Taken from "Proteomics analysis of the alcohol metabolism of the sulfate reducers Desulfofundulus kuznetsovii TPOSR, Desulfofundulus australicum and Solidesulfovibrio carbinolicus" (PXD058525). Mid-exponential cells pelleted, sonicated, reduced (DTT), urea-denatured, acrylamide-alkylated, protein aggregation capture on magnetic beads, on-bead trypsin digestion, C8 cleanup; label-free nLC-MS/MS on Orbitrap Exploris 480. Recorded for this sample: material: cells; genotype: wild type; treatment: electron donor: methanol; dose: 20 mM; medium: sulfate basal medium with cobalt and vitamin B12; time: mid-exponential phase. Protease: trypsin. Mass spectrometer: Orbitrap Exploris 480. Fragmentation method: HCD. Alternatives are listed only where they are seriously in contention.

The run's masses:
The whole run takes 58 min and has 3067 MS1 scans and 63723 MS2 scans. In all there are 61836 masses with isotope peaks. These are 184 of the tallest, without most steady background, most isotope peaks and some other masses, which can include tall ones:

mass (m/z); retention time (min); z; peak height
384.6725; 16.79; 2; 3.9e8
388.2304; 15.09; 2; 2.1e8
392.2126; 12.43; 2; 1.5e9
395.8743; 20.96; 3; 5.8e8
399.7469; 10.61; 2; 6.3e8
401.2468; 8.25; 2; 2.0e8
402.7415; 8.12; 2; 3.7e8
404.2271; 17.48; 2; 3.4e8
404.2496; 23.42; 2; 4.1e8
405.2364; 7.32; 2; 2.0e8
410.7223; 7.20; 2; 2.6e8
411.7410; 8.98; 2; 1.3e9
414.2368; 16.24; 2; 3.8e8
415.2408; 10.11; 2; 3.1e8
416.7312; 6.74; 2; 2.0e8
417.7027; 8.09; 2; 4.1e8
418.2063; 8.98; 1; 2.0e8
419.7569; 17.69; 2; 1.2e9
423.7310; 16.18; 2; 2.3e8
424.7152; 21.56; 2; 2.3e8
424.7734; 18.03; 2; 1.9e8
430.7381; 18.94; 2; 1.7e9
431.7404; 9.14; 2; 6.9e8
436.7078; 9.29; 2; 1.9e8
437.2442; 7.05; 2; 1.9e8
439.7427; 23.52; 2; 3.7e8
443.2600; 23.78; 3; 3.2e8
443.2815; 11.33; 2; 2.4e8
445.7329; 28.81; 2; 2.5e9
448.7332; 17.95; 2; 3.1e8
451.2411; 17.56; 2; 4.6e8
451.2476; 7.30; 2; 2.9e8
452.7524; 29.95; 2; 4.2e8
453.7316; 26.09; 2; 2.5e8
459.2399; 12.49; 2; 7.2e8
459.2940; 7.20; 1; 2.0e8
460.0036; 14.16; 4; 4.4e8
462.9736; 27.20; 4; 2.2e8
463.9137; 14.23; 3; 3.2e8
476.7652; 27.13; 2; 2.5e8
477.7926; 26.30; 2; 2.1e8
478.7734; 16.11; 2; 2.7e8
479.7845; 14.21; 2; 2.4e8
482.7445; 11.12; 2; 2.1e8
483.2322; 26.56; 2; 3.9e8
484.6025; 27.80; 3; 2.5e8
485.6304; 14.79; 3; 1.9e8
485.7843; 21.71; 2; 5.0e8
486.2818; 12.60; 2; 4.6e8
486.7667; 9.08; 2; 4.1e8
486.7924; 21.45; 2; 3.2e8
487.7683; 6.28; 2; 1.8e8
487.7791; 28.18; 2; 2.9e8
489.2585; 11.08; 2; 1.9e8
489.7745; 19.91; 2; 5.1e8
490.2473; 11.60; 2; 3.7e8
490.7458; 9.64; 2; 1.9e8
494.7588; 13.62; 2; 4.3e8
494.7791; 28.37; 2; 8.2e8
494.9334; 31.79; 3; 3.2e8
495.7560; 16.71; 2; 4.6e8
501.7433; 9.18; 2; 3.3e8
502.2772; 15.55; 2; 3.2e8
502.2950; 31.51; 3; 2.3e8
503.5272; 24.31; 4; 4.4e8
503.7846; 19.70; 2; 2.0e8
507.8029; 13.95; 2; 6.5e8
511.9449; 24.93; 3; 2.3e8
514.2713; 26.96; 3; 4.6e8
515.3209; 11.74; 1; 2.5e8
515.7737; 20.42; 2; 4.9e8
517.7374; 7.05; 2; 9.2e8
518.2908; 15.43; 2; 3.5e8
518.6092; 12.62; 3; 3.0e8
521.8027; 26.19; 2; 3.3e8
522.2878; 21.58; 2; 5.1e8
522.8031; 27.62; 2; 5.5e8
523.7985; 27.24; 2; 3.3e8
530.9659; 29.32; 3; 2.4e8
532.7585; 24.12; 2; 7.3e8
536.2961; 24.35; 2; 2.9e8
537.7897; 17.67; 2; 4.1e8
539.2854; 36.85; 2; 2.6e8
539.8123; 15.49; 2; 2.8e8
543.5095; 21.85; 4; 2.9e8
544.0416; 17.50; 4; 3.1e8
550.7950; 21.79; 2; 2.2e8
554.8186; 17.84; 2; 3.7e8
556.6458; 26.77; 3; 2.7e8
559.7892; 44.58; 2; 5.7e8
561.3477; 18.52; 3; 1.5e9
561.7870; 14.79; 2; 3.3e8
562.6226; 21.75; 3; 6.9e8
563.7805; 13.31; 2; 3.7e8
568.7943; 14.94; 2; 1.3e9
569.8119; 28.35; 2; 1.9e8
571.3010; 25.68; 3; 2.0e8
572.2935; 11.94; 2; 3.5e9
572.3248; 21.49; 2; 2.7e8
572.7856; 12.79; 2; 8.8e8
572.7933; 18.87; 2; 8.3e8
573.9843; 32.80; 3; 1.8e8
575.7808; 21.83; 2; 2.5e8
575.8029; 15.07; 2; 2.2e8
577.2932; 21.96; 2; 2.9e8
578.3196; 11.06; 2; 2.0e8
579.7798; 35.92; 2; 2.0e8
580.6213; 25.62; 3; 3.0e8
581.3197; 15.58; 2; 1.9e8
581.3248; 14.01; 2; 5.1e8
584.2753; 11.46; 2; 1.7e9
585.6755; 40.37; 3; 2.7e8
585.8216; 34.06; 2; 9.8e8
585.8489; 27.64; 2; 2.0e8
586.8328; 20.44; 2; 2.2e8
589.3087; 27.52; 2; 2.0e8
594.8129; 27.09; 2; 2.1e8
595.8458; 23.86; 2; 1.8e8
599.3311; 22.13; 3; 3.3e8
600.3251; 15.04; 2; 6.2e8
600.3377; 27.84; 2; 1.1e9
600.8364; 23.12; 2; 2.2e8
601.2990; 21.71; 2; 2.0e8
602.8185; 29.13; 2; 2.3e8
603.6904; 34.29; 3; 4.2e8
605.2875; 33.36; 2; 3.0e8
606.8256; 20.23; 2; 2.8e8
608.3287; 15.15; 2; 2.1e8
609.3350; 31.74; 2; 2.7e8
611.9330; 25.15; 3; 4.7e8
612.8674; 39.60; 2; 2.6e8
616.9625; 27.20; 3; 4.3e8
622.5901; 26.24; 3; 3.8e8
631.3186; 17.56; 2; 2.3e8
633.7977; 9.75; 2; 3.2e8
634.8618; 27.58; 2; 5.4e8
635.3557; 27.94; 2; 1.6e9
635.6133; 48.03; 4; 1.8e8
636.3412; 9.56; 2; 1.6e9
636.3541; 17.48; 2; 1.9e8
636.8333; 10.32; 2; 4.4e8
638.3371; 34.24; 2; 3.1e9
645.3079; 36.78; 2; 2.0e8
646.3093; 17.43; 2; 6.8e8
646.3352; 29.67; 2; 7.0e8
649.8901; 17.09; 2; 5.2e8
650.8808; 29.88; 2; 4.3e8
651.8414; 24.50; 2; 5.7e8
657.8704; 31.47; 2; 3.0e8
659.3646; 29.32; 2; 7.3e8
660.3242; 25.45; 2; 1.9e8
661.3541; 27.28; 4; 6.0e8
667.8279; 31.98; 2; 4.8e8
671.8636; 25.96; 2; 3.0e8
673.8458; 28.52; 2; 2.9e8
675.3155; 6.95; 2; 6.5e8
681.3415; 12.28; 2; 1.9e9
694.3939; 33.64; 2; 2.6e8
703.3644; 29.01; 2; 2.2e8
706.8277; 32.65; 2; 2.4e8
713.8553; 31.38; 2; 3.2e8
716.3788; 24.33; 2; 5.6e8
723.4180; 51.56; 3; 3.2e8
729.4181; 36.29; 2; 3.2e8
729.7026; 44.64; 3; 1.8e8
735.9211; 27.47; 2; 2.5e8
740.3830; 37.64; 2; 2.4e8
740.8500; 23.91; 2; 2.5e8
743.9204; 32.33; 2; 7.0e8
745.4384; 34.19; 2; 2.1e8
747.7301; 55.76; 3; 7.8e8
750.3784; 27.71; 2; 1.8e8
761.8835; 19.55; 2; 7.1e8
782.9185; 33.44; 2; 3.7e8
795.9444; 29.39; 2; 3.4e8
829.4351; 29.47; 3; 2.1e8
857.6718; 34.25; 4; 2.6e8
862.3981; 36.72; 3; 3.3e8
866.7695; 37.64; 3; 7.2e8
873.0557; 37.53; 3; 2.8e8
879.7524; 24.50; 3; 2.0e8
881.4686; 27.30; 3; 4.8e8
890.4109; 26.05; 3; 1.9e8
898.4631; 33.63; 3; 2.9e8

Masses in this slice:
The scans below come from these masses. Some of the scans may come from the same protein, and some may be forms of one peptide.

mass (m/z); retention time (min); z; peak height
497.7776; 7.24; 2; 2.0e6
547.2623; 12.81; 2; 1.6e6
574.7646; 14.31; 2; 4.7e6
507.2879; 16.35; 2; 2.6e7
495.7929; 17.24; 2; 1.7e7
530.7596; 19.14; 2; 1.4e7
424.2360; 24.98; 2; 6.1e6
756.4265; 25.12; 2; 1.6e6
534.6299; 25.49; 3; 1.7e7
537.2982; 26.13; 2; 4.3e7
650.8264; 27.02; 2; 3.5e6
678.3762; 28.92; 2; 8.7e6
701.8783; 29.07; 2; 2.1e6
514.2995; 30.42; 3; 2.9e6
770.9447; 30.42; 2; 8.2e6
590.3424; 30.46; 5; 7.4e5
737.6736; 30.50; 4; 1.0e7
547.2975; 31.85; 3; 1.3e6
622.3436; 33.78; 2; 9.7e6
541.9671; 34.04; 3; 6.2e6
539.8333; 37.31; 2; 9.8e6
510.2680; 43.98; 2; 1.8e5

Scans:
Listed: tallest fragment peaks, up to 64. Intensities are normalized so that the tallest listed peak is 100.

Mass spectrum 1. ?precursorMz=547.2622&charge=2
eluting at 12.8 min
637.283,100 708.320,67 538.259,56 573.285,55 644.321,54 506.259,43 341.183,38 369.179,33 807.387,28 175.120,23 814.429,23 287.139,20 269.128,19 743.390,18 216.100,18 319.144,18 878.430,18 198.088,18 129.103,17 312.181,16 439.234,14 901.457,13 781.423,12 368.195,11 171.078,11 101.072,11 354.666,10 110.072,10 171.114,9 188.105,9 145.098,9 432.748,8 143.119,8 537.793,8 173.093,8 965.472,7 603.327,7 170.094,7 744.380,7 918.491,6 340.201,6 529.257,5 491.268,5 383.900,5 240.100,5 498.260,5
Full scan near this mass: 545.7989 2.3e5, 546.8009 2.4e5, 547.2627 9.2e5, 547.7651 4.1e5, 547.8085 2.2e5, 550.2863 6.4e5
ID: QSAVAPSM[Oxidation]MR - 55% or QSAVAPSMM[Oxidation]R - 45%
Same sequence; the site is what is uncertain.
Source protein: Dihydroxy-acid dehydratase (ilvD, A0A4P6HF65, Solidesulfovibrio carbinolicus)
Explained peaks, taking the likeliest candidate: 101.07 is a1+, 143.12 is int(AV-CO), 171.11 is int(AV), 175.12 is y1+, 188.11 is a2+, 198.09 is b2-H2O+, 216.10 is b2+, 269.13 is b3-H2O+, 287.14 is b3+, 319.14 is y5++, 354.67 is y6++, 368.20 is b4-H2O+, 369.18 is b4-NH3+, 439.23 is b5-H2O+, 538.26 is p-H2O++, 573.29 is y5-CH4SO+, 637.28 is y5+, 644.32 is y6-CH4SO+, 708.32 is y6+, 743.39 is y7-CH4SO+, 807.39 is y7+, 814.43 is y8-CH4SO+, 878.43 is y8+, 901.46 is y9-CH4SO+, 965.47 is y9+

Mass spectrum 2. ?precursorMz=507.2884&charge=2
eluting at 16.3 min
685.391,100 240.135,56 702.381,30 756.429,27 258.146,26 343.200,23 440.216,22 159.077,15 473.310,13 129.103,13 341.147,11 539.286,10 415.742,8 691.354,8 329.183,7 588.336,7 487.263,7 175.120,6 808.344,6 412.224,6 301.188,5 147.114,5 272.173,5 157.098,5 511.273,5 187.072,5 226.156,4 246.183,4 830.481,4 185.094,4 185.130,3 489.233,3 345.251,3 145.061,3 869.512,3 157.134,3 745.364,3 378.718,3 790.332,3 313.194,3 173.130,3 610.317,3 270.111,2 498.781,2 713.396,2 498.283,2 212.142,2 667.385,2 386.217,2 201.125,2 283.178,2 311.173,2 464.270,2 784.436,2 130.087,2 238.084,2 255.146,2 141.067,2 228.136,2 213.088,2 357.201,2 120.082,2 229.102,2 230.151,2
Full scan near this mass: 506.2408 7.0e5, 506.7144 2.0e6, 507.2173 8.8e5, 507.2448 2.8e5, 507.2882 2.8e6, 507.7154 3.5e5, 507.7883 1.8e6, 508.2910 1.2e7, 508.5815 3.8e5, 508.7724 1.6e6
ID: GSLAPDGAVVK - 99%
Source protein: Dihydroxy-acid dehydratase (ilvD, A0A4P6HF65, Solidesulfovibrio carbinolicus)
Explained peaks: 129.10 is y1-H2O+, 130.09 is y1-NH3+, 145.06 is b2+, 147.11 is y1+, 157.13 is int(LA-CO), 173.13 is int(SL-CO), 185.09 is int(PD-CO), 185.13 is int(LA), 201.13 is int(SL), 213.09 is int(PD), 228.14 is int(GAV), 230.15 is a3+, 240.14 is b3-H2O+, 246.18 is y2+, 258.15 is b3+, 270.11 is int(PDG), 301.19 is a4+, 311.17 is b4-H2O+, 329.18 is b4+, 341.15 is int(APDG), 343.20 is y7++, 345.25 is y3+, 378.72 is y8++, 440.22 is int(PDGAV), 473.31 is y5+, 498.28 is p-H2O++, 498.78 is p-H2O++ isotope, 539.29 is int(PDGAVV), 588.34 is y6+, 667.39 is y7-H2O+, 685.39 is y7+, 756.43 is y8+, 869.51 is y9+

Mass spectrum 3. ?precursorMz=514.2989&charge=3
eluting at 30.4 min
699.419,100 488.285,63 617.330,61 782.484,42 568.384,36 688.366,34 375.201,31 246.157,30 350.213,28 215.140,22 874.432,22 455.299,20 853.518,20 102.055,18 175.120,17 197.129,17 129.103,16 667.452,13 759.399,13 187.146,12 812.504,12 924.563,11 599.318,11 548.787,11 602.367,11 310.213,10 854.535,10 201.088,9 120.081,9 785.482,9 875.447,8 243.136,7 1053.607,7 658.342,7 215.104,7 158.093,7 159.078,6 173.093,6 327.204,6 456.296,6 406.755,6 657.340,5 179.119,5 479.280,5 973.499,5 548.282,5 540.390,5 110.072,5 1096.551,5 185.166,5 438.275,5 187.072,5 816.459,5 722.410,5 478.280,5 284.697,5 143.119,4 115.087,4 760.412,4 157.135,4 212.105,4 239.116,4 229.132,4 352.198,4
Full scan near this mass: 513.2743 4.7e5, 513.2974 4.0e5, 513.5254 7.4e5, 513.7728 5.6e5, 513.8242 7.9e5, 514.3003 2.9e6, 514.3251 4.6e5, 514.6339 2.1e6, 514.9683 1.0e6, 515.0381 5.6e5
ID: KLNVLVDAAELEAR - 99%
Source protein: Dihydroxy-acid dehydratase (ilvD, A0A4P6HF65, Solidesulfovibrio carbinolicus)
Explained peaks: 102.06 is Imm-E, 158.09 is y1-NH3+, 159.08 is int(DA-CO), 173.09 is int(AE-CO), 175.12 is y1+, 187.07 is int(DA), 201.09 is int(AE), 215.10 is int(VD), 215.14 is int(EL-CO), 229.13 is y2-NH3+, 243.14 is int(EL), 246.16 is y2+, 284.70 is b5++, 327.20 is int(LNV), 375.20 is y3+, 438.28 is b4-NH3+, 455.30 is b4+, 488.29 is y4+, 540.39 is a5+, 568.38 is b5+, 599.32 is y5-H2O+, 617.33 is y5+, 667.45 is b6+, 688.37 is y6+, 759.40 is y7+, 782.48 is b7+, 853.52 is b8+, 874.43 is y8+, 924.56 is b9+, 973.50 is y9+, 1053.61 is b10+

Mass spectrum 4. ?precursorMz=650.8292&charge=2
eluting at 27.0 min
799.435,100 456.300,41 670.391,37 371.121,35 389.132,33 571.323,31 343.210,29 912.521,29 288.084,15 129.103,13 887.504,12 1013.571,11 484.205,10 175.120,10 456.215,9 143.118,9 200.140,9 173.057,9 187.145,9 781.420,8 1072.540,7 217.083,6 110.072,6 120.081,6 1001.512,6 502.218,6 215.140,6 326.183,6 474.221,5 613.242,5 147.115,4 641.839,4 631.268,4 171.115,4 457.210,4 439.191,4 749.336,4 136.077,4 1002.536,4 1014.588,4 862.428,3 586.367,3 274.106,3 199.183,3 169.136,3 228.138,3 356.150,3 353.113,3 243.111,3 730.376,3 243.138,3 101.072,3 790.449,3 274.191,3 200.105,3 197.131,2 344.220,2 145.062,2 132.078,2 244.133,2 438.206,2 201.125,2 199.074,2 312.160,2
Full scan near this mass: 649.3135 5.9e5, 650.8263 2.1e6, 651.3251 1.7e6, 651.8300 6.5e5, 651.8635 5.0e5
ID: DGDTIEVDIPAR - 99%
Source protein: Dihydroxy-acid dehydratase (ilvD, A0A4P6HF65, Solidesulfovibrio carbinolicus)
Explained peaks: 145.06 is a2+, 173.06 is b2+, 175.12 is y1+, 187.15 is int(TI-CO), 197.13 is int(TI-H2O), 199.07 is int(DT-H2O), 215.14 is int(TI), 217.08 is int(DT), 274.11 is int(GDT), 288.08 is b3+, 326.18 is y3-NH3+, 343.21 is y3+, 371.12 is b4-H2O+, 389.13 is b4+, 456.30 is y4+, 474.22 is a5+, 484.21 is b5-H2O+, 502.22 is b5+, 571.32 is y5+, 670.39 is y6+, 781.42 is y7-H2O+, 799.44 is y7+, 912.52 is y8+, 1013.57 is y9+

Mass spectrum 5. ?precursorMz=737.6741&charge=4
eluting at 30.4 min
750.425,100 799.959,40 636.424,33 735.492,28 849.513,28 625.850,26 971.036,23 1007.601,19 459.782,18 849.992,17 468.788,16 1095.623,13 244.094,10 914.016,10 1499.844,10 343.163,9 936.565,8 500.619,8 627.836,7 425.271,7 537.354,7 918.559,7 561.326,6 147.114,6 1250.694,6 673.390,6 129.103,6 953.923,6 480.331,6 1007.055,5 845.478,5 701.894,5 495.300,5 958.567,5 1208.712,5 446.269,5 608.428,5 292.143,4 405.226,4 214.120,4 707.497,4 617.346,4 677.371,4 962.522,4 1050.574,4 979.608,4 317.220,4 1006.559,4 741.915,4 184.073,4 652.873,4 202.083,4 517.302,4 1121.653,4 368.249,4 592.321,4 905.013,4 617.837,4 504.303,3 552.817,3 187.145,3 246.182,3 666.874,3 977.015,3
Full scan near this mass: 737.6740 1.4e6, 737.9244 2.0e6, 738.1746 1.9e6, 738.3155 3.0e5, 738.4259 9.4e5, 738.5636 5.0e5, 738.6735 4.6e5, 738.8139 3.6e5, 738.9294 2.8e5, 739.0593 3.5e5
ID: RPLIGVVNSANEVVPGHIHLNTIAEAVK - 99%
Source protein: Dihydroxy-acid dehydratase (ilvD, A0A4P6HF65, Solidesulfovibrio carbinolicus)
Explained peaks: 129.10 is y1-H2O+, 147.11 is y1+, 184.07 is int(NS-H2O), 202.08 is int(NS), 214.12 is int(VN), 244.09 is int(NE), 246.18 is y2+, 292.14 is int(PGH), 317.22 is y3+, 343.16 is int(NEV), 368.25 is b7++, 405.23 is int(PGHI), 425.27 is b8++, 459.78 is b9-H2O++, 468.79 is b9++, 480.33 is b4+, 495.30 is b10-H2O++, 500.62 is y14+++, 504.30 is b10++, 517.30 is y5+, 537.35 is b5+, 552.82 is b11-NH3++, 561.33 is b11++, 608.43 is a6+, 625.85 is b12++, 636.42 is b6+, 666.87 is b13-NH3++, 673.39 is y12++, 701.89 is y13++, 707.50 is a7+, 735.49 is b7+, 741.92 is y14-NH3++, 750.43 is y14++, 799.96 is y15++, 845.48 is y8+, 905.01 is y17-H2O++, 914.02 is y17++, 918.56 is b9-H2O+, 936.57 is b9+, 958.57 is y9+, 962.52 is y18-NH3++, 971.04 is y18++, 979.61 is a10+, 1006.56 is y19++, 1007.06 is y19++ isotope, 1007.60 is b10+, 1095.62 is y10+, 1121.65 is b11+, 1208.71 is y11+, 1250.69 is b12+, 1499.84 is y14+

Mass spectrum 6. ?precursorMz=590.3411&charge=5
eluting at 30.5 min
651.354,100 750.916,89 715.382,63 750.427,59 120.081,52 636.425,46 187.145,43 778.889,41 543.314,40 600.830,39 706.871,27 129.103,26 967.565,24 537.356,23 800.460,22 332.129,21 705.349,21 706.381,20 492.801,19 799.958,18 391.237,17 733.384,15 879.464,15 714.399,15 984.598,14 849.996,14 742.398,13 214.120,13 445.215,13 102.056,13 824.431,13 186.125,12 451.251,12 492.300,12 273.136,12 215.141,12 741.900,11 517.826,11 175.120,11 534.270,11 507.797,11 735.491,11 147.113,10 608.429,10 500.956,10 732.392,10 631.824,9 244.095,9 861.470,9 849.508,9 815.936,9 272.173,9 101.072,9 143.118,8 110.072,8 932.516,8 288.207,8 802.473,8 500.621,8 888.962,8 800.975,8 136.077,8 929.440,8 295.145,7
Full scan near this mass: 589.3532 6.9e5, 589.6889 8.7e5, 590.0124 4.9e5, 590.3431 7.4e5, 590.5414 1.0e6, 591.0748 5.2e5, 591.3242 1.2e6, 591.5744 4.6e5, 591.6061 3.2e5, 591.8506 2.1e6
The same neutral mass as scan 5, at another charge and at about the same time. Recurring here: scan 5's b5+, b6+, b7+, y1+, y14++, y14+++ and y15++.
ID: RPLIGVVNSANEVVPGHIHLNTIAEAVK - 60%
Source protein: Dihydroxy-acid dehydratase (ilvD, A0A4P6HF65, Solidesulfovibrio carbinolicus), if the peptide is right
Explained peaks: 102.06 is Imm-E, 110.07 is Imm-H, 129.10 is y1-H2O+, 147.11 is y1+, 500.62 is y14+++, 500.96 is y14+++ isotope, 537.36 is b5+, 608.43 is a6+, 636.43 is b6+, 735.49 is b7+, 750.43 is y14++, 799.96 is y15++, 800.46 is y15++ isotope

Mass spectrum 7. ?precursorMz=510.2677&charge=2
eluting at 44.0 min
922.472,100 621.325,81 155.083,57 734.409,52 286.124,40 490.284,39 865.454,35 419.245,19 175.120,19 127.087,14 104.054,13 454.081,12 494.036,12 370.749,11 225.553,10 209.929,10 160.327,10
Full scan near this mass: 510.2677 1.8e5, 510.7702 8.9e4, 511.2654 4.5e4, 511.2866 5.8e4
ID: PGMLMAMLR - 99%
Source protein: Dihydroxy-acid dehydratase (ilvD, A0A4P6HF65, Solidesulfovibrio carbinolicus)
Explained peaks: 104.05 is Imm-M, 127.09 is a2+, 155.08 is b2+, 175.12 is y1+, 286.12 is b3+, 419.25 is y3+, 490.28 is y4+, 621.33 is y5+, 734.41 is y6+, 865.45 is y7+, 922.47 is y8+

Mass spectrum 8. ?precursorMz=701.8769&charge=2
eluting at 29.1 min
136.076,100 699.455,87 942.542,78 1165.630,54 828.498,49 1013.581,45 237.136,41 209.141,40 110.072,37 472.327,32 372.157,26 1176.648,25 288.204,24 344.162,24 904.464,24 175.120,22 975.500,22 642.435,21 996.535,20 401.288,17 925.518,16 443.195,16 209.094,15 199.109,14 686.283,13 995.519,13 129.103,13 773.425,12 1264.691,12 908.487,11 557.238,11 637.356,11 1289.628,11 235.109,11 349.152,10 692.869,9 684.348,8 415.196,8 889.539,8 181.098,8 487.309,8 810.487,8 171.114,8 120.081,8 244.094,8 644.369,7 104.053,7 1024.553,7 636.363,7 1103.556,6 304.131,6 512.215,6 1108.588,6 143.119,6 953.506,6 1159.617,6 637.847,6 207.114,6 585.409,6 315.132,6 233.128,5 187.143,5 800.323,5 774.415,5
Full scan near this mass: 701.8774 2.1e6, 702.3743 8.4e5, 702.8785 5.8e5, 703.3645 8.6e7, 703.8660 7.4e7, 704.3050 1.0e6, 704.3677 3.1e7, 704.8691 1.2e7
ID: EPYANEGGIAILR - 99%
Source protein: Dihydroxy-acid dehydratase (ilvD, A0A4P6HF65, Solidesulfovibrio carbinolicus)
Explained peaks: 136.08 is Imm-Y, 143.12 is int(GI-CO), 171.11 is int(GI), 175.12 is y1+, 199.11 is a2+, 207.11 is int(YA-CO), 209.09 is b2-H2O+, 235.11 is int(YA), 244.09 is int(NE), 288.20 is y2+, 315.13 is int(ANE), 349.15 is int(YAN), 372.16 is b3-H2O+, 401.29 is y3+, 443.20 is b4-H2O+, 472.33 is y4+, 557.24 is b5-H2O+, 585.41 is y5+, 637.36 is y12++, 642.44 is y6+, 686.28 is b6-H2O+, 692.87 is p-H2O++, 699.46 is y7+, 800.32 is b8-H2O+, 810.49 is y8-H2O+, 828.50 is y8+, 925.52 is y9-NH3+, 942.54 is y9+, 1013.58 is y10+, 1159.62 is y11-NH3+, 1176.65 is y11+
Apparently also in the isolation window: HVGLSGDVVYTVR, charge 2, m/z 701.38; its peaks: 237.14 is b2+, 908.49 is y8+, 995.52 is y9+, 1165.63 is y11+, 1264.69 is y12+

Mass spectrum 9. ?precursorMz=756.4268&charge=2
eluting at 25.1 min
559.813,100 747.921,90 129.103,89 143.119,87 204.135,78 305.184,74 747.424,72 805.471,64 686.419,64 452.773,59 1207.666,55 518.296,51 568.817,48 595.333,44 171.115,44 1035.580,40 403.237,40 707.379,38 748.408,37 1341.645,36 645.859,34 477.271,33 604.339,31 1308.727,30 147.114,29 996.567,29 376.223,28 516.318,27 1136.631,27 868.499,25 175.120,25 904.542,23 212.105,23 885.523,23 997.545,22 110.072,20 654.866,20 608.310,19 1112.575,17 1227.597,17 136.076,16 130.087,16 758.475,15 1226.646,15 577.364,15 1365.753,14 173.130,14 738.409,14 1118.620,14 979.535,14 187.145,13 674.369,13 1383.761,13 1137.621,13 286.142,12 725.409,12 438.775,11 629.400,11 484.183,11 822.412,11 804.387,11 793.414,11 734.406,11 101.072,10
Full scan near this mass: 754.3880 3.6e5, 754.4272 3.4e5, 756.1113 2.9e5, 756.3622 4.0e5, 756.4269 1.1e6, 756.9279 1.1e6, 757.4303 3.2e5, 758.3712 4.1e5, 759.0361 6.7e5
ID: RGLLHLDVMTATGK - 99%
Source protein: Dihydroxy-acid dehydratase (ilvD, A0A4P6HF65, Solidesulfovibrio carbinolicus)
Explained peaks: 110.07 is Imm-H, 129.10 is y1-H2O+, 130.09 is y1-NH3+, 143.12 is int(GL-CO), 147.11 is y1+, 171.12 is int(GL), 204.14 is y2+, 305.18 is y3+, 376.22 is y4+, 403.24 is b7++, 452.77 is b8++, 477.27 is y5+, 518.30 is b9++, 559.81 is b10-H2O++, 568.82 is b10++, 577.36 is b5+, 595.33 is b11-H2O++, 604.34 is b11++, 608.31 is y6+, 645.86 is b12-H2O++, 654.87 is b12++, 674.37 is b13-H2O++, 707.38 is y7+, 747.42 is p-H2O++, 747.92 is p-NH3++, 804.39 is y8-H2O+, 805.47 is b7+, 822.41 is y8+, 904.54 is b8+, 1035.58 is b9+, 1118.62 is b10-H2O+, 1136.63 is b10+, 1207.67 is b11+, 1308.73 is b12+, 1365.75 is b13+

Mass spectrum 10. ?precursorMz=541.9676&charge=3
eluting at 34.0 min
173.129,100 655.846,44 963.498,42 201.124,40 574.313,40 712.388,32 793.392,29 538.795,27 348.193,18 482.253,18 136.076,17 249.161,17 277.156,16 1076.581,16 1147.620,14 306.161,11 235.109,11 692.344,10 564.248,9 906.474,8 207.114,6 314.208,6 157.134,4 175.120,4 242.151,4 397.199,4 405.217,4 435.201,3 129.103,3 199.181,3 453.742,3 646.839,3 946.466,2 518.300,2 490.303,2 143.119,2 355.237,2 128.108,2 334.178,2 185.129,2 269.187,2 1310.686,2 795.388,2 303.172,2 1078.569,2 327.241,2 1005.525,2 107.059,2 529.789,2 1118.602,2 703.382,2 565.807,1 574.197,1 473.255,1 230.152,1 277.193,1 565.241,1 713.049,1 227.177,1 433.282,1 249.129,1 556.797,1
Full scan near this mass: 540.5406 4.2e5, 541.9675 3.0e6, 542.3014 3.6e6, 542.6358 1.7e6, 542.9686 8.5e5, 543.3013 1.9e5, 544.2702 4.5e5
ID: SLLYALGLTKEEMR - 99%
Source protein: Dihydroxy-acid dehydratase (ilvD, A0A4P6HF65, Solidesulfovibrio carbinolicus)
Explained peaks: 136.08 is Imm-Y, 157.13 is int(AL-CO), 173.13 is a2+, 175.12 is y1+, 185.13 is int(AL), 199.18 is int(LL-CO), 201.12 is b2+, 207.11 is int(YA-CO), 227.18 is int(LL), 230.15 is int(TK), 235.11 is int(YA), 242.15 is int(ALG), 249.16 is int(LY-CO), 277.16 is int(LY), 306.16 is y2+, 314.21 is b3+, 348.19 is int(LYA), 355.24 is int(ALGL), 397.20 is y6++, 405.22 is int(YALG), 435.20 is y3+, 453.74 is y7++, 482.25 is y8++, 529.79 is y9-H2O++, 538.80 is y9++, 564.25 is y4+, 574.31 is y10++, 646.84 is y11-H2O++, 655.85 is y11++, 692.34 is y5+, 703.38 is y12-H2O++, 712.39 is y12++, 793.39 is y6+, 906.47 is y7+, 946.47 is y8-NH3+, 963.50 is y8+, 1076.58 is y9+, 1147.62 is y10+, 1310.69 is y11+

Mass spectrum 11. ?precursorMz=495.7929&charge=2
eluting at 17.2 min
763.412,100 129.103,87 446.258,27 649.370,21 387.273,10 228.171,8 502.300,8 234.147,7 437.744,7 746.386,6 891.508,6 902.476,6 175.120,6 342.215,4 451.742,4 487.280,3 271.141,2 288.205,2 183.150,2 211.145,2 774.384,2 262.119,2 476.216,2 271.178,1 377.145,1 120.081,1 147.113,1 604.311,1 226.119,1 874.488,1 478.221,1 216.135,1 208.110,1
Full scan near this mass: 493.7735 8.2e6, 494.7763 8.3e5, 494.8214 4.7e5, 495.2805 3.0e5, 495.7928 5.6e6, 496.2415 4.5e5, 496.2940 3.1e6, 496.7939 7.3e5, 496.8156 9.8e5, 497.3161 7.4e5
ID: VKNFDVIR - 99%
Source protein: Dihydroxy-acid dehydratase (ilvD, A0A4P6HF65, Solidesulfovibrio carbinolicus)
Explained peaks: 120.08 is Imm-F, 175.12 is y1+, 211.15 is b2-NH3+, 228.17 is b2+, 262.12 is int(NF), 271.18 is y2-NH3+, 288.21 is y2+, 342.22 is b3+, 377.15 is int(NFD), 387.27 is y3+, 437.74 is y7-NH3++, 446.26 is y7++, 476.22 is int(NFDV), 487.28 is p-NH3++, 502.30 is y4+, 604.31 is b5+, 649.37 is y5+, 746.39 is y6-NH3+, 763.41 is y6+, 874.49 is y7-NH3+, 891.51 is y7+

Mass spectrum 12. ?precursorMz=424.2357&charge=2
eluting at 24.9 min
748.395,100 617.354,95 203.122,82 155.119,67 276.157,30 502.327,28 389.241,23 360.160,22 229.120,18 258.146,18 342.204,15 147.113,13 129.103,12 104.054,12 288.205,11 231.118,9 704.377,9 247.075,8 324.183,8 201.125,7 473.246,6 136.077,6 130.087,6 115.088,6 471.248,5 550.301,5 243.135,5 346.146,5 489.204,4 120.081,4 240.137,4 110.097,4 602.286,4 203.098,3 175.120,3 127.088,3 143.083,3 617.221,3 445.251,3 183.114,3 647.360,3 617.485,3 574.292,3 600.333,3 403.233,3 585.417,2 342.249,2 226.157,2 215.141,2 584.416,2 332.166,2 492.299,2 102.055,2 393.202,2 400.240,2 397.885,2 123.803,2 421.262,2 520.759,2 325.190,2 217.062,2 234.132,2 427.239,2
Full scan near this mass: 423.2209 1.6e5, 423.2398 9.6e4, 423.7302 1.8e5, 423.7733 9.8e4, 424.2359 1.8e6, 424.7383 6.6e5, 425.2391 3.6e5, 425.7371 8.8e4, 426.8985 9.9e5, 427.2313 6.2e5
ID: VMDLLEK - 99%
Source protein: Dihydroxy-acid dehydratase (ilvD, A0A4P6HF65, Solidesulfovibrio carbinolicus)
Explained peaks: 102.06 is Imm-E, 104.05 is Imm-M, 129.10 is y1-H2O+, 130.09 is y1-NH3+, 147.11 is y1+, 201.13 is int(DL-CO), 203.12 is a2+, 215.14 is int(LE-CO), 229.12 is int(DL), 231.12 is b2+, 243.14 is int(LE), 247.08 is int(MD), 258.15 is y2-H2O+, 276.16 is y2+, 342.20 is int(DLL), 346.15 is b3+, 360.16 is int(MDL), 389.24 is y3+, 471.25 is int(DLLE), 473.25 is int(MDLL), 502.33 is y4+, 600.33 is y5-NH3+, 617.35 is y5+, 748.40 is y6+

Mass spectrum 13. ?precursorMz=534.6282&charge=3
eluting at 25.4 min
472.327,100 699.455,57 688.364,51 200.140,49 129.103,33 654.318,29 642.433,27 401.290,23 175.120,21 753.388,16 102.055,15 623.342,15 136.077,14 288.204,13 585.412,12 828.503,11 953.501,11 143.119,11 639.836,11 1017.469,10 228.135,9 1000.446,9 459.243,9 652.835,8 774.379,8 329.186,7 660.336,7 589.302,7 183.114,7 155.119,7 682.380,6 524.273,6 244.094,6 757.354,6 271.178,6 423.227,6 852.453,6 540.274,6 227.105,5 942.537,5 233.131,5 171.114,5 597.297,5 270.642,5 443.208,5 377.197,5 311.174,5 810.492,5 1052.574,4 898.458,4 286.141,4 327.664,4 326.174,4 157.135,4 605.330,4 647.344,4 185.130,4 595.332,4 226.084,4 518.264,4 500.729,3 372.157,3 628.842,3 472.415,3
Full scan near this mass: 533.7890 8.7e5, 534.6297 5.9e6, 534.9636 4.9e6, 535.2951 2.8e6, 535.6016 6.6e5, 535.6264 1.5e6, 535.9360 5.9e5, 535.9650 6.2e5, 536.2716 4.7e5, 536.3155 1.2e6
Compared with scan 8, the neutral mass is about 199.12 Da heavier. The peaks in common include that scan's y2+, y3+, y4+, y5+, y6+, y7+, y8+ and y9+.
ID: AKEPYANEGGIAILR - 99%
Source protein: Dihydroxy-acid dehydratase (ilvD, A0A4P6HF65, Solidesulfovibrio carbinolicus)
Explained peaks: 102.06 is Imm-E, 136.08 is Imm-Y, 143.12 is int(GI-CO), 157.14 is int(IA-CO), 171.11 is int(GI), 175.12 is y1+, 183.11 is b2-NH3+, 185.13 is int(IA), 200.14 is b2+, 226.08 is int(NE-H2O), 227.11 is int(EP), 244.09 is int(NE), 271.18 is y2-NH3+, 288.20 is y2+, 311.17 is b3-H2O+, 329.19 is b3+, 401.29 is y3+, 443.21 is b8-H2O++, 472.33 is y4+, 500.73 is b10-NH3++, 518.26 is int(KEPY), 585.41 is y5+, 589.30 is b5+, 628.84 is y12-NH3++, 642.43 is y6+, 660.34 is b6+, 699.46 is y7+, 757.35 is b7-NH3+, 774.38 is b7+, 810.49 is y8-H2O+, 828.50 is y8+, 942.54 is y9+, 1000.45 is b10-NH3+, 1017.47 is b10+
Apparently also in the isolation window: NLPPEVTVVGGPMHR, charge 3, m/z 534.96; its peaks: 228.14 is b2+, 540.27 is y4+, 597.30 is y5+, 654.32 is y6+, 753.39 is y7+, 852.45 is y8+, 953.50 is y9+, 1052.57 is y10+

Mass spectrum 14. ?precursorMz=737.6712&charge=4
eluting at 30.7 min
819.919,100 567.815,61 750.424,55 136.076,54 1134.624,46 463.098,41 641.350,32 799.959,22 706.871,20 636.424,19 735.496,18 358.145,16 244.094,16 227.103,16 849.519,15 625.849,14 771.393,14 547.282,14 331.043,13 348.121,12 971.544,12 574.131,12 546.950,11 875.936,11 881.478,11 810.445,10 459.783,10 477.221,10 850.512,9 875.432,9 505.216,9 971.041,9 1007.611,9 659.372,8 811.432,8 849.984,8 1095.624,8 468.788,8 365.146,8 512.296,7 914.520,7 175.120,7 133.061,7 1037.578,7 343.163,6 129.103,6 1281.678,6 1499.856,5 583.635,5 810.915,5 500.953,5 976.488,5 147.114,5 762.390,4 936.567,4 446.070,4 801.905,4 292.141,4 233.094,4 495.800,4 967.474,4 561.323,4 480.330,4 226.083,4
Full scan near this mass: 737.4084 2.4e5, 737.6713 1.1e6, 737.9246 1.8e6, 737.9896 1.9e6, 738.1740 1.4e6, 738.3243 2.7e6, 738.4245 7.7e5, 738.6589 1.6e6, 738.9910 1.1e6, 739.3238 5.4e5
The same precursor as scan 5 and at about the same time. Recurring here: that scan's b11++, b12++, y1+, y10+, y14+, y14++, y15++ and y18++.
ID: RPLIGVVNSANEVVPGHIHLNTIAEAVK - 90%
Source protein: Dihydroxy-acid dehydratase (ilvD, A0A4P6HF65, Solidesulfovibrio carbinolicus)
Explained peaks: 129.10 is y1-H2O+, 147.11 is y1+, 175.12 is b3-H2O++, 292.14 is int(PGH), 343.16 is int(NEV), 459.78 is b9-H2O++, 468.79 is b9++, 480.33 is b4+, 495.80 is b10-NH3++, 561.32 is b11++, 625.85 is b12++, 636.42 is b6+, 735.50 is b7+, 750.42 is y14++, 799.96 is y15++, 936.57 is b9+, 971.04 is y18++, 971.54 is y18++ isotope, 1007.61 is b10+, 1095.62 is y10+, 1499.86 is y14+

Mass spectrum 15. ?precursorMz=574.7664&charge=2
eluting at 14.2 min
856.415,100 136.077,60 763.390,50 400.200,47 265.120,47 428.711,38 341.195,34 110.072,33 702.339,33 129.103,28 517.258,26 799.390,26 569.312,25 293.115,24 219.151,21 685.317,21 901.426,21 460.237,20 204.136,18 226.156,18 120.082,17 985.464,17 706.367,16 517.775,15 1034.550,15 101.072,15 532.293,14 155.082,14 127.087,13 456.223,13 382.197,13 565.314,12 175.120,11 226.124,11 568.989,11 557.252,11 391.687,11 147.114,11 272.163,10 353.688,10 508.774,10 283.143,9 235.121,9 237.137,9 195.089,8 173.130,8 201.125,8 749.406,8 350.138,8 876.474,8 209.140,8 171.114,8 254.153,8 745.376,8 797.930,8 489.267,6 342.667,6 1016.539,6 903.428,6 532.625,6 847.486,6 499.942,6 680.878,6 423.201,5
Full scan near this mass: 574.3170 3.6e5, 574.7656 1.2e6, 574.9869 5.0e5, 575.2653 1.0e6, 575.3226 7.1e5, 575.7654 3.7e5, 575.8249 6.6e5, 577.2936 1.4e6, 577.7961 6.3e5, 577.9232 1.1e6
ID: YEGPQGGPGMR - 99%
Source protein: Dihydroxy-acid dehydratase (ilvD, A0A4P6HF65, Solidesulfovibrio carbinolicus)
Explained peaks: 101.07 is Imm-Q, 127.09 is int(GP-CO), 136.08 is Imm-Y, 155.08 is int(GP), 175.12 is y1+, 265.12 is a2+, 283.14 is int(GPQ), 293.12 is b2+, 350.14 is b3+, 391.69 is y8-NH3++, 400.20 is y8++, 428.71 is y9++, 460.24 is y4+, 517.26 is y5+, 557.25 is y6-NH3+, 685.32 is y7-NH3+, 702.34 is y7+, 799.39 is y8+, 856.42 is y9+, 985.46 is y10+

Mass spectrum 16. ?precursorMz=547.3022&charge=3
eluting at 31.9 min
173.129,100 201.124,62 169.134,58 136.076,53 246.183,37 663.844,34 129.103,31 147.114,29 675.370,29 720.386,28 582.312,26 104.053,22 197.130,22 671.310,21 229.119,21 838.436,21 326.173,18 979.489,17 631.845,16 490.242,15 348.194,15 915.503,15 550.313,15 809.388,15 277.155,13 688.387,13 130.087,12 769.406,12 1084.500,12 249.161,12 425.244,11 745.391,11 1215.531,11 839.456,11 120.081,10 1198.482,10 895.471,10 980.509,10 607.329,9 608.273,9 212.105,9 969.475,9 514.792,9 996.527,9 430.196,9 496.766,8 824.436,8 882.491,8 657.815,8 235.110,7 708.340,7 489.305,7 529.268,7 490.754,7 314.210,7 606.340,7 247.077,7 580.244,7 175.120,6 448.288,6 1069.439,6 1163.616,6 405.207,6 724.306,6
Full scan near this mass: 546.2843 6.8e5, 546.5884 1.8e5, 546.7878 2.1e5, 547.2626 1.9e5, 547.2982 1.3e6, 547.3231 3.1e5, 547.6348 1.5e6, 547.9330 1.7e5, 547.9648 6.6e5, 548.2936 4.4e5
Against scan 10, the neutral mass is about 16.00 Da heavier. The peaks in common include that scan's b2+, b3+ and y1+. Shifted by that mass: scan 10's y4+ to 580.24, y5+ to 708.34, y6+ to 809.39, y8+ to 979.49, y10+ to 1163.62.
ID: SLLYALGLTKEEM[Oxidation]R - 99%
Source protein: Dihydroxy-acid dehydratase (ilvD, A0A4P6HF65, Solidesulfovibrio carbinolicus)
Explained peaks: 104.05 is Imm-M, 136.08 is Imm-Y, 173.13 is a2+, 175.12 is y1+, 201.12 is b2+, 314.21 is b3+, 348.19 is int(LYA), 550.31 is y10-CH4SO++, 580.24 is y4+, 582.31 is y10++, 631.85 is y11-CH4SO++, 663.84 is y11++, 688.39 is y12-CH4SO++, 708.34 is y5+, 720.39 is y12++, 745.39 is y6-CH4SO+, 809.39 is y6+, 979.49 is y8+, 1163.62 is y10+

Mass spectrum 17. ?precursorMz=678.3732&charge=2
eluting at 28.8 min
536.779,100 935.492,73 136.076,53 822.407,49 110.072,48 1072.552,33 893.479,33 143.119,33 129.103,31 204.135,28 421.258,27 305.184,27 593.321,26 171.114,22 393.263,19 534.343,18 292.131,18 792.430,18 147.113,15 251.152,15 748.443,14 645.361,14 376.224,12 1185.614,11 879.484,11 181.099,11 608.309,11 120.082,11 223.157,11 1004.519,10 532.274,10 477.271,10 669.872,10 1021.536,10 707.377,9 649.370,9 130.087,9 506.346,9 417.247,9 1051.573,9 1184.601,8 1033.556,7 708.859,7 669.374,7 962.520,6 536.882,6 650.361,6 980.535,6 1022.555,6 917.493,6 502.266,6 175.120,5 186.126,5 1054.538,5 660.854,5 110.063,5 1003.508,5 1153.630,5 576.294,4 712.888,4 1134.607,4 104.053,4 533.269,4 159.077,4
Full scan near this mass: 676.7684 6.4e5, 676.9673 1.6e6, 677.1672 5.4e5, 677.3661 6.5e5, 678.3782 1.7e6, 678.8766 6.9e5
Against scan 9, this peptide measures about 156.11 Da lighter. Shared peaks include that scan's y1+, y2+, y3+, y4+, y5+, y6+, y7+ and y8+. Shifted by that mass: that scan's b5+ to 421.26 (b4+ here), b7+ to 649.37 (b6+ here), b8+ to 748.44 (b7+ here), b9+ to 879.48 (b8+ here), b10+ to 980.54 (b9+ here).
ID: GLLHLDVMTATGK - 99%
Source protein: Dihydroxy-acid dehydratase (ilvD, A0A4P6HF65, Solidesulfovibrio carbinolicus)
Explained peaks: 104.05 is Imm-M, 110.07 is Imm-H, 129.10 is y1-H2O+, 130.09 is y1-NH3+, 143.12 is a2+, 147.11 is y1+, 159.08 is int(TG), 171.11 is b2+, 186.13 is y2-H2O+, 204.14 is y2+, 223.16 is int(LH-CO), 251.15 is int(LH), 305.18 is y3+, 376.22 is y4+, 393.26 is a4+, 421.26 is b4+, 477.27 is y5+, 506.35 is a5+, 534.34 is b5+, 536.78 is y10++, 593.32 is y11++, 608.31 is y6+, 649.37 is b6+, 669.37 is p-H2O++, 669.87 is p-H2O++ isotope, 707.38 is y7+, 748.44 is b7+, 822.41 is y8+, 879.48 is b8+, 917.49 is y9-H2O+, 935.49 is y9+, 962.52 is b9-H2O+, 980.54 is b9+, 1033.56 is b10-H2O+, 1051.57 is b10+, 1054.54 is y10-H2O+, 1072.55 is y10+, 1134.61 is b11-H2O+

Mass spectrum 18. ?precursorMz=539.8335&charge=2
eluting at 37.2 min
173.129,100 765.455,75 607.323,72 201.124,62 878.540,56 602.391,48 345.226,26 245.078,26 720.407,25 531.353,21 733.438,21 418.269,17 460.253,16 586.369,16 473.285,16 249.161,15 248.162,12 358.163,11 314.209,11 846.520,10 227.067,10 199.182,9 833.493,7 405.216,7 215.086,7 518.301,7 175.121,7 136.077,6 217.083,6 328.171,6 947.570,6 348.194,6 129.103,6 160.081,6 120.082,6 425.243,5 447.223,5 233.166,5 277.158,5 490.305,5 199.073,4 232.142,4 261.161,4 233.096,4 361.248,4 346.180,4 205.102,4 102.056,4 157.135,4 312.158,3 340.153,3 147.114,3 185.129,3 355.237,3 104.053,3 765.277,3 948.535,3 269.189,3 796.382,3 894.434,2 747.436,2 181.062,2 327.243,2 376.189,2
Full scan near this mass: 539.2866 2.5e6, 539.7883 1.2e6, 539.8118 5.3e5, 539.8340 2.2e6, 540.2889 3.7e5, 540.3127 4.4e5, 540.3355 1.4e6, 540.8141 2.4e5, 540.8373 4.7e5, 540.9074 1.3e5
Against scan 10, the neutral mass is about 545.23 Da lighter. Recurring here: scan 10's b2+ and b3+. Shifted by that mass: that scan's y5+ to 147.11 (y1+ here), y6+ to 248.16 (y2+ here), y7+ to 361.25 (y3+ here), y8+ to 418.27 (y4+ here), y9+ to 531.35 (y5+ here).
ID: SLLYALGLTK - 99%
Source protein: Dihydroxy-acid dehydratase (ilvD, A0A4P6HF65, Solidesulfovibrio carbinolicus)
Explained peaks: 129.10 is y1-H2O+, 136.08 is Imm-Y, 147.11 is y1+, 157.14 is int(AL-CO), 173.13 is a2+, 185.13 is int(AL), 201.12 is b2+, 248.16 is y2+, 249.16 is int(LY-CO), 277.16 is int(LY), 314.21 is b3+, 348.19 is int(LYA), 355.24 is int(ALGL), 361.25 is y3+, 405.22 is int(YALG), 418.27 is y4+, 531.35 is y5+, 602.39 is y6+, 765.46 is y7+, 878.54 is y8+
Apparently also in the isolation window: EDLIFDLGR, charge 2, m/z 539.29; its peaks: 175.12 is y1+, 232.14 is y2+, 245.08 is b2+, 345.23 is y3+, 358.16 is b3+, 460.25 is y4+, 607.32 is y5+, 720.41 is y6+, 833.49 is y7+

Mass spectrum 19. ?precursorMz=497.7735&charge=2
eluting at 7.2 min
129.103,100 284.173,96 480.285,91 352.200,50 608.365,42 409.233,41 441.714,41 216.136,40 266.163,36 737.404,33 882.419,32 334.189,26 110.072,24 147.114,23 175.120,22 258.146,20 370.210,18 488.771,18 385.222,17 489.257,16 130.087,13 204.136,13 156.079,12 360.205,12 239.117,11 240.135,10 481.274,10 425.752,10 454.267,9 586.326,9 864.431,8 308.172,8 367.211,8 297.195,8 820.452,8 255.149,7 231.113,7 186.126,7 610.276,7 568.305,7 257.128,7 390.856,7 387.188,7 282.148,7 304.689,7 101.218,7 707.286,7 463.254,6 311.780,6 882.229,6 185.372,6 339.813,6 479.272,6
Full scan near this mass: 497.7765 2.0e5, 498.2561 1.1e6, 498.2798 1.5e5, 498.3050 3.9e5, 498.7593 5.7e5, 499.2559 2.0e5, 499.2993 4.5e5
ID: SGLEKAPHR - 70%
Source protein: Dihydroxy-acid dehydratase (ilvD, A0A4P6HF65, Solidesulfovibrio carbinolicus), if the peptide is right
Explained peaks: 110.07 is Imm-H, 175.12 is y1+, 240.14 is b3-H2O+, 258.15 is b3+, 297.20 is int(KAP), 304.69 is y5++, 360.21 is y6-H2O++, 387.19 is b4+, 409.23 is y3+, 425.75 is y7++, 454.27 is y8++, 488.77 is p-H2O++, 489.26 is p-NH3++, 568.31 is b6-H2O+, 586.33 is b6+, 608.37 is y5+, 737.40 is y6+, 820.45 is b8+

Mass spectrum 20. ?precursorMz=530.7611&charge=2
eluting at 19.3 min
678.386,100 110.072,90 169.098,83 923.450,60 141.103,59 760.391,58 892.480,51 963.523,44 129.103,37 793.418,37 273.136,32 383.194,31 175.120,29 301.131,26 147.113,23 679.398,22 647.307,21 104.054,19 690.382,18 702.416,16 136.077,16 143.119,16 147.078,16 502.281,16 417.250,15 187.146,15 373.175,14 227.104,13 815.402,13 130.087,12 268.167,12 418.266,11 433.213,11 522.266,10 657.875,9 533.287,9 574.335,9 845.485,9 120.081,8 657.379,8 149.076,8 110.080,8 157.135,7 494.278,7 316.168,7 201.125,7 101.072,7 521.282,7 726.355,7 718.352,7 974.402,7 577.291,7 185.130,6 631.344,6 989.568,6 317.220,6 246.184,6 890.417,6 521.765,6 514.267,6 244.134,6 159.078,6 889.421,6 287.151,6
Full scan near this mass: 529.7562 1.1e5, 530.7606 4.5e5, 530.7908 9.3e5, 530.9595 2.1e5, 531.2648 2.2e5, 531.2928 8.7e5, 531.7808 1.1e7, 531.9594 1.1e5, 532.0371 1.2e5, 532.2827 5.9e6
ID: HYLDDLER - 98%
Source protein: Dihydroxy-acid dehydratase (ilvD, A0A4P6HF65, Solidesulfovibrio carbinolicus)
Explained peaks: 110.07 is Imm-H, 136.08 is Imm-Y, 175.12 is y1+, 273.14 is a2+, 301.13 is b2+, 417.25 is y3+, 514.27 is y4-H2O+, 521.77 is p-H2O++, 647.31 is y5+, 760.39 is y6+, 923.45 is y7+

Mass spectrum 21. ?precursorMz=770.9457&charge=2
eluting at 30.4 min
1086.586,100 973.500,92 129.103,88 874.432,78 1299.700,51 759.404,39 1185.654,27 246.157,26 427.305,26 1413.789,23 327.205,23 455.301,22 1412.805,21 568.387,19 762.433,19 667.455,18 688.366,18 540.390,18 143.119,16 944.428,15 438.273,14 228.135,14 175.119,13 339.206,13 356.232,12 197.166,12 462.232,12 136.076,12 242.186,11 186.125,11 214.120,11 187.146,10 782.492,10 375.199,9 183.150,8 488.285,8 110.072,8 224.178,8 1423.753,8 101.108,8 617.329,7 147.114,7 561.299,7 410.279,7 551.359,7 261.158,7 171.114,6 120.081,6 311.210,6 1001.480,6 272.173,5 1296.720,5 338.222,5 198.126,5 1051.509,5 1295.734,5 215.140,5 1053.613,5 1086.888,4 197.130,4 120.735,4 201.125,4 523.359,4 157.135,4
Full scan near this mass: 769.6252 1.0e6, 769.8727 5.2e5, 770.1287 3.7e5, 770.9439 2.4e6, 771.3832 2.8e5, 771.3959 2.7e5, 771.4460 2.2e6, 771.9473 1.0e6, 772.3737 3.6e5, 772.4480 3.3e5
The same neutral mass as scan 3, in a different charge state and at about the same time. Recurring here: scan 3's y2+, y3+, y4+, y5+, y6+, y7+, y8+ and y9+.
ID: KLNVLVDAAELEAR - 99%
Source protein: Dihydroxy-acid dehydratase (ilvD, A0A4P6HF65, Solidesulfovibrio carbinolicus)
Explained peaks: 101.11 is a1+, 175.12 is y1+, 186.13 is int(NV-CO), 214.12 is int(NV), 224.18 is b2-H2O+, 228.14 is int(LN), 242.19 is b2+, 246.16 is y2+, 327.21 is int(LNV), 338.22 is b3-H2O+, 339.21 is b3-NH3+, 356.23 is b3+, 375.20 is y3+, 427.31 is a4+, 438.27 is b4-NH3+, 455.30 is b4+, 488.29 is y4+, 540.39 is a5+, 551.36 is b5-NH3+, 568.39 is b5+, 617.33 is y5+, 667.46 is b6+, 688.37 is y6+, 759.40 is y7+, 762.43 is p-NH3++, 874.43 is y8+, 973.50 is y9+, 1086.59 is y10+, 1185.65 is y11+, 1295.73 is b12+, 1299.70 is y12+

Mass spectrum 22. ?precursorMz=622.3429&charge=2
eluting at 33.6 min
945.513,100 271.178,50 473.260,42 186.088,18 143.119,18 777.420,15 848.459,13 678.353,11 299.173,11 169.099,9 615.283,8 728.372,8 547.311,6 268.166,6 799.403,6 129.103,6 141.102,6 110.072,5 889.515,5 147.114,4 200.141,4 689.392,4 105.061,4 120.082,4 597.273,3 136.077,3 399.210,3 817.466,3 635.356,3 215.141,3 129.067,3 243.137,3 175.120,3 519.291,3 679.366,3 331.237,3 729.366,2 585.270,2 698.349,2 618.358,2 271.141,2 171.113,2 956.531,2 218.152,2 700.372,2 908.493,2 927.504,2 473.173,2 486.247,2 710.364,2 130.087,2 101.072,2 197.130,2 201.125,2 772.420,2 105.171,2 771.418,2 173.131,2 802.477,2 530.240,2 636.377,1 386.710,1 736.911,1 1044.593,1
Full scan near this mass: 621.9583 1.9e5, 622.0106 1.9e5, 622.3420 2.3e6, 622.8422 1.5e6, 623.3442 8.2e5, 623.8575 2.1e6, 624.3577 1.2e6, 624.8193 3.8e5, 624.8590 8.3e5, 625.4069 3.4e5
ID: AGGIPAVMSELAK - 99%
Source protein: Dihydroxy-acid dehydratase (ilvD, A0A4P6HF65, Solidesulfovibrio carbinolicus)
Explained peaks: 101.07 is a2+, 129.07 is b2+, 129.10 is y1-H2O+, 130.09 is y1-NH3+, 141.10 is int(PA-CO), 143.12 is int(GI-CO), 147.11 is y1+, 169.10 is int(PA), 171.11 is int(GI), 186.09 is b3+, 200.14 is y2-H2O+, 201.13 is y2-NH3+, 215.14 is int(EL-CO), 218.15 is y2+, 243.14 is int(EL), 268.17 is int(GIP), 271.18 is a4+, 299.17 is b4+, 331.24 is y3+, 399.21 is int(PAVM), 473.26 is y9++, 547.31 is y5+, 615.28 is int(PAVMSE), 678.35 is y6+, 679.37 is b8-H2O+, 777.42 is y7+, 848.46 is y8+, 927.50 is y9-H2O+, 945.51 is y9+
Apparently also in the isolation window: SRPEDIPLLAHAFIER, charge 3, m/z 622.01; its peaks: 175.12 is y1+, 585.27 is b5+, 635.36 is y5+, 698.35 is b6+, 908.49 is b8+, 956.53 is y8+

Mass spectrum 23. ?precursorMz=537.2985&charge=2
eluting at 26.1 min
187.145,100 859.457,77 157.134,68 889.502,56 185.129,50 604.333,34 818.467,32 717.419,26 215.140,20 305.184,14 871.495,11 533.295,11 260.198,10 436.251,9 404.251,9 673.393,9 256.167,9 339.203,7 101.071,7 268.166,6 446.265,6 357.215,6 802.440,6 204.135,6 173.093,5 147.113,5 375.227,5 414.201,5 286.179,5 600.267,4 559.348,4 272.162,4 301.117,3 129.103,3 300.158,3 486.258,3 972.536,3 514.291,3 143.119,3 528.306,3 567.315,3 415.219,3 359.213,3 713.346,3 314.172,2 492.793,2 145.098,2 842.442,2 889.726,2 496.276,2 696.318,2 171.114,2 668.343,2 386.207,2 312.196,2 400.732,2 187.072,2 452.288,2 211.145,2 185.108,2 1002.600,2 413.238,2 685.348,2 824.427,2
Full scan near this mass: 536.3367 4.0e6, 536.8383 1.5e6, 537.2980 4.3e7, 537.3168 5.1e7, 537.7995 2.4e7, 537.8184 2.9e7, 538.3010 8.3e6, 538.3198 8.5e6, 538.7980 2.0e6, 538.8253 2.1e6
ID: TLGENLADLK - 99%
Source protein: Dihydroxy-acid dehydratase (ilvD, A0A4P6HF65, Solidesulfovibrio carbinolicus)
Explained peaks: 129.10 is y1-H2O+, 147.11 is y1+, 187.15 is a2+, 215.14 is b2+, 260.20 is y2+, 272.16 is b3+, 300.16 is int(LGE), 301.12 is int(GEN), 357.22 is y3-H2O+, 375.23 is y3+, 414.20 is int(LGEN), 446.27 is y4+, 559.35 is y5+, 673.39 is y6+, 802.44 is y7+, 859.46 is y8+, 972.54 is y9+
Apparently also in the isolation window: ALATLAEVTGK, charge 2, m/z 537.32; its peaks: 185.13 is b2+, 204.14 is y2+, 256.17 is b3+, 305.18 is y3+, 404.25 is y4+, 533.30 is y5+, 604.33 is y6+, 717.42 is y7+, 818.47 is y8+, 889.50 is y9+

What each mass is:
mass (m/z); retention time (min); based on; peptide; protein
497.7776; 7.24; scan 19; SGLEKAPHR (uncertain); ilvD, if the peptide is right
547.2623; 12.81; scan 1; QSAVAPSM[Oxidation]MR (site uncertain); ilvD
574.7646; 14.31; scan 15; YEGPQGGPGMR; ilvD
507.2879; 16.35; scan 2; GSLAPDGAVVK; ilvD
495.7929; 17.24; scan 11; VKNFDVIR; ilvD
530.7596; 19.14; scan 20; HYLDDLER; ilvD
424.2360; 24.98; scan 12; VMDLLEK; ilvD
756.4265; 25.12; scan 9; RGLLHLDVMTATGK; ilvD
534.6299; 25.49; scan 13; AKEPYANEGGIAILR; ilvD
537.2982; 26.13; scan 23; TLGENLADLK; ilvD
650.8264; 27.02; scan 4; DGDTIEVDIPAR; ilvD
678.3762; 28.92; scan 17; GLLHLDVMTATGK; ilvD
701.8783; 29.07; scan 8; EPYANEGGIAILR; ilvD
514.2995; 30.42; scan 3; KLNVLVDAAELEAR; ilvD
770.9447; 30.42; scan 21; KLNVLVDAAELEAR; ilvD
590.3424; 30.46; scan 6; RPLIGVVNSANEVVPGHIHLNTIAEAVK (uncertain); ilvD, if the peptide is right
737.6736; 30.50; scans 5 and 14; RPLIGVVNSANEVVPGHIHLNTIAEAVK; ilvD
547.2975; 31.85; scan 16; SLLYALGLTKEEM[Oxidation]R; ilvD
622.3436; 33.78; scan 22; AGGIPAVMSELAK; ilvD
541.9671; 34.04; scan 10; SLLYALGLTKEEMR; ilvD
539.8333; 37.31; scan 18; SLLYALGLTK; ilvD
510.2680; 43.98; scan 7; PGMLMAMLR; ilvD

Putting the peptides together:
- Scans 1, 2, 3, 4, 5, 7, 8, 9, 10, 11, 12, 13, 14, 15, 16, 17, 18, 20, 21, 22 and 23: 18 peptides of Dihydroxy-acid dehydratase (ilvD, A0A4P6HF65, Solidesulfovibrio carbinolicus). These scans cover residues 17-58, 124-132, 235-241, 309-353, 356-399, 432-442 and 495-520 of its 558 residues. Scans 6 and 19 may belong here too.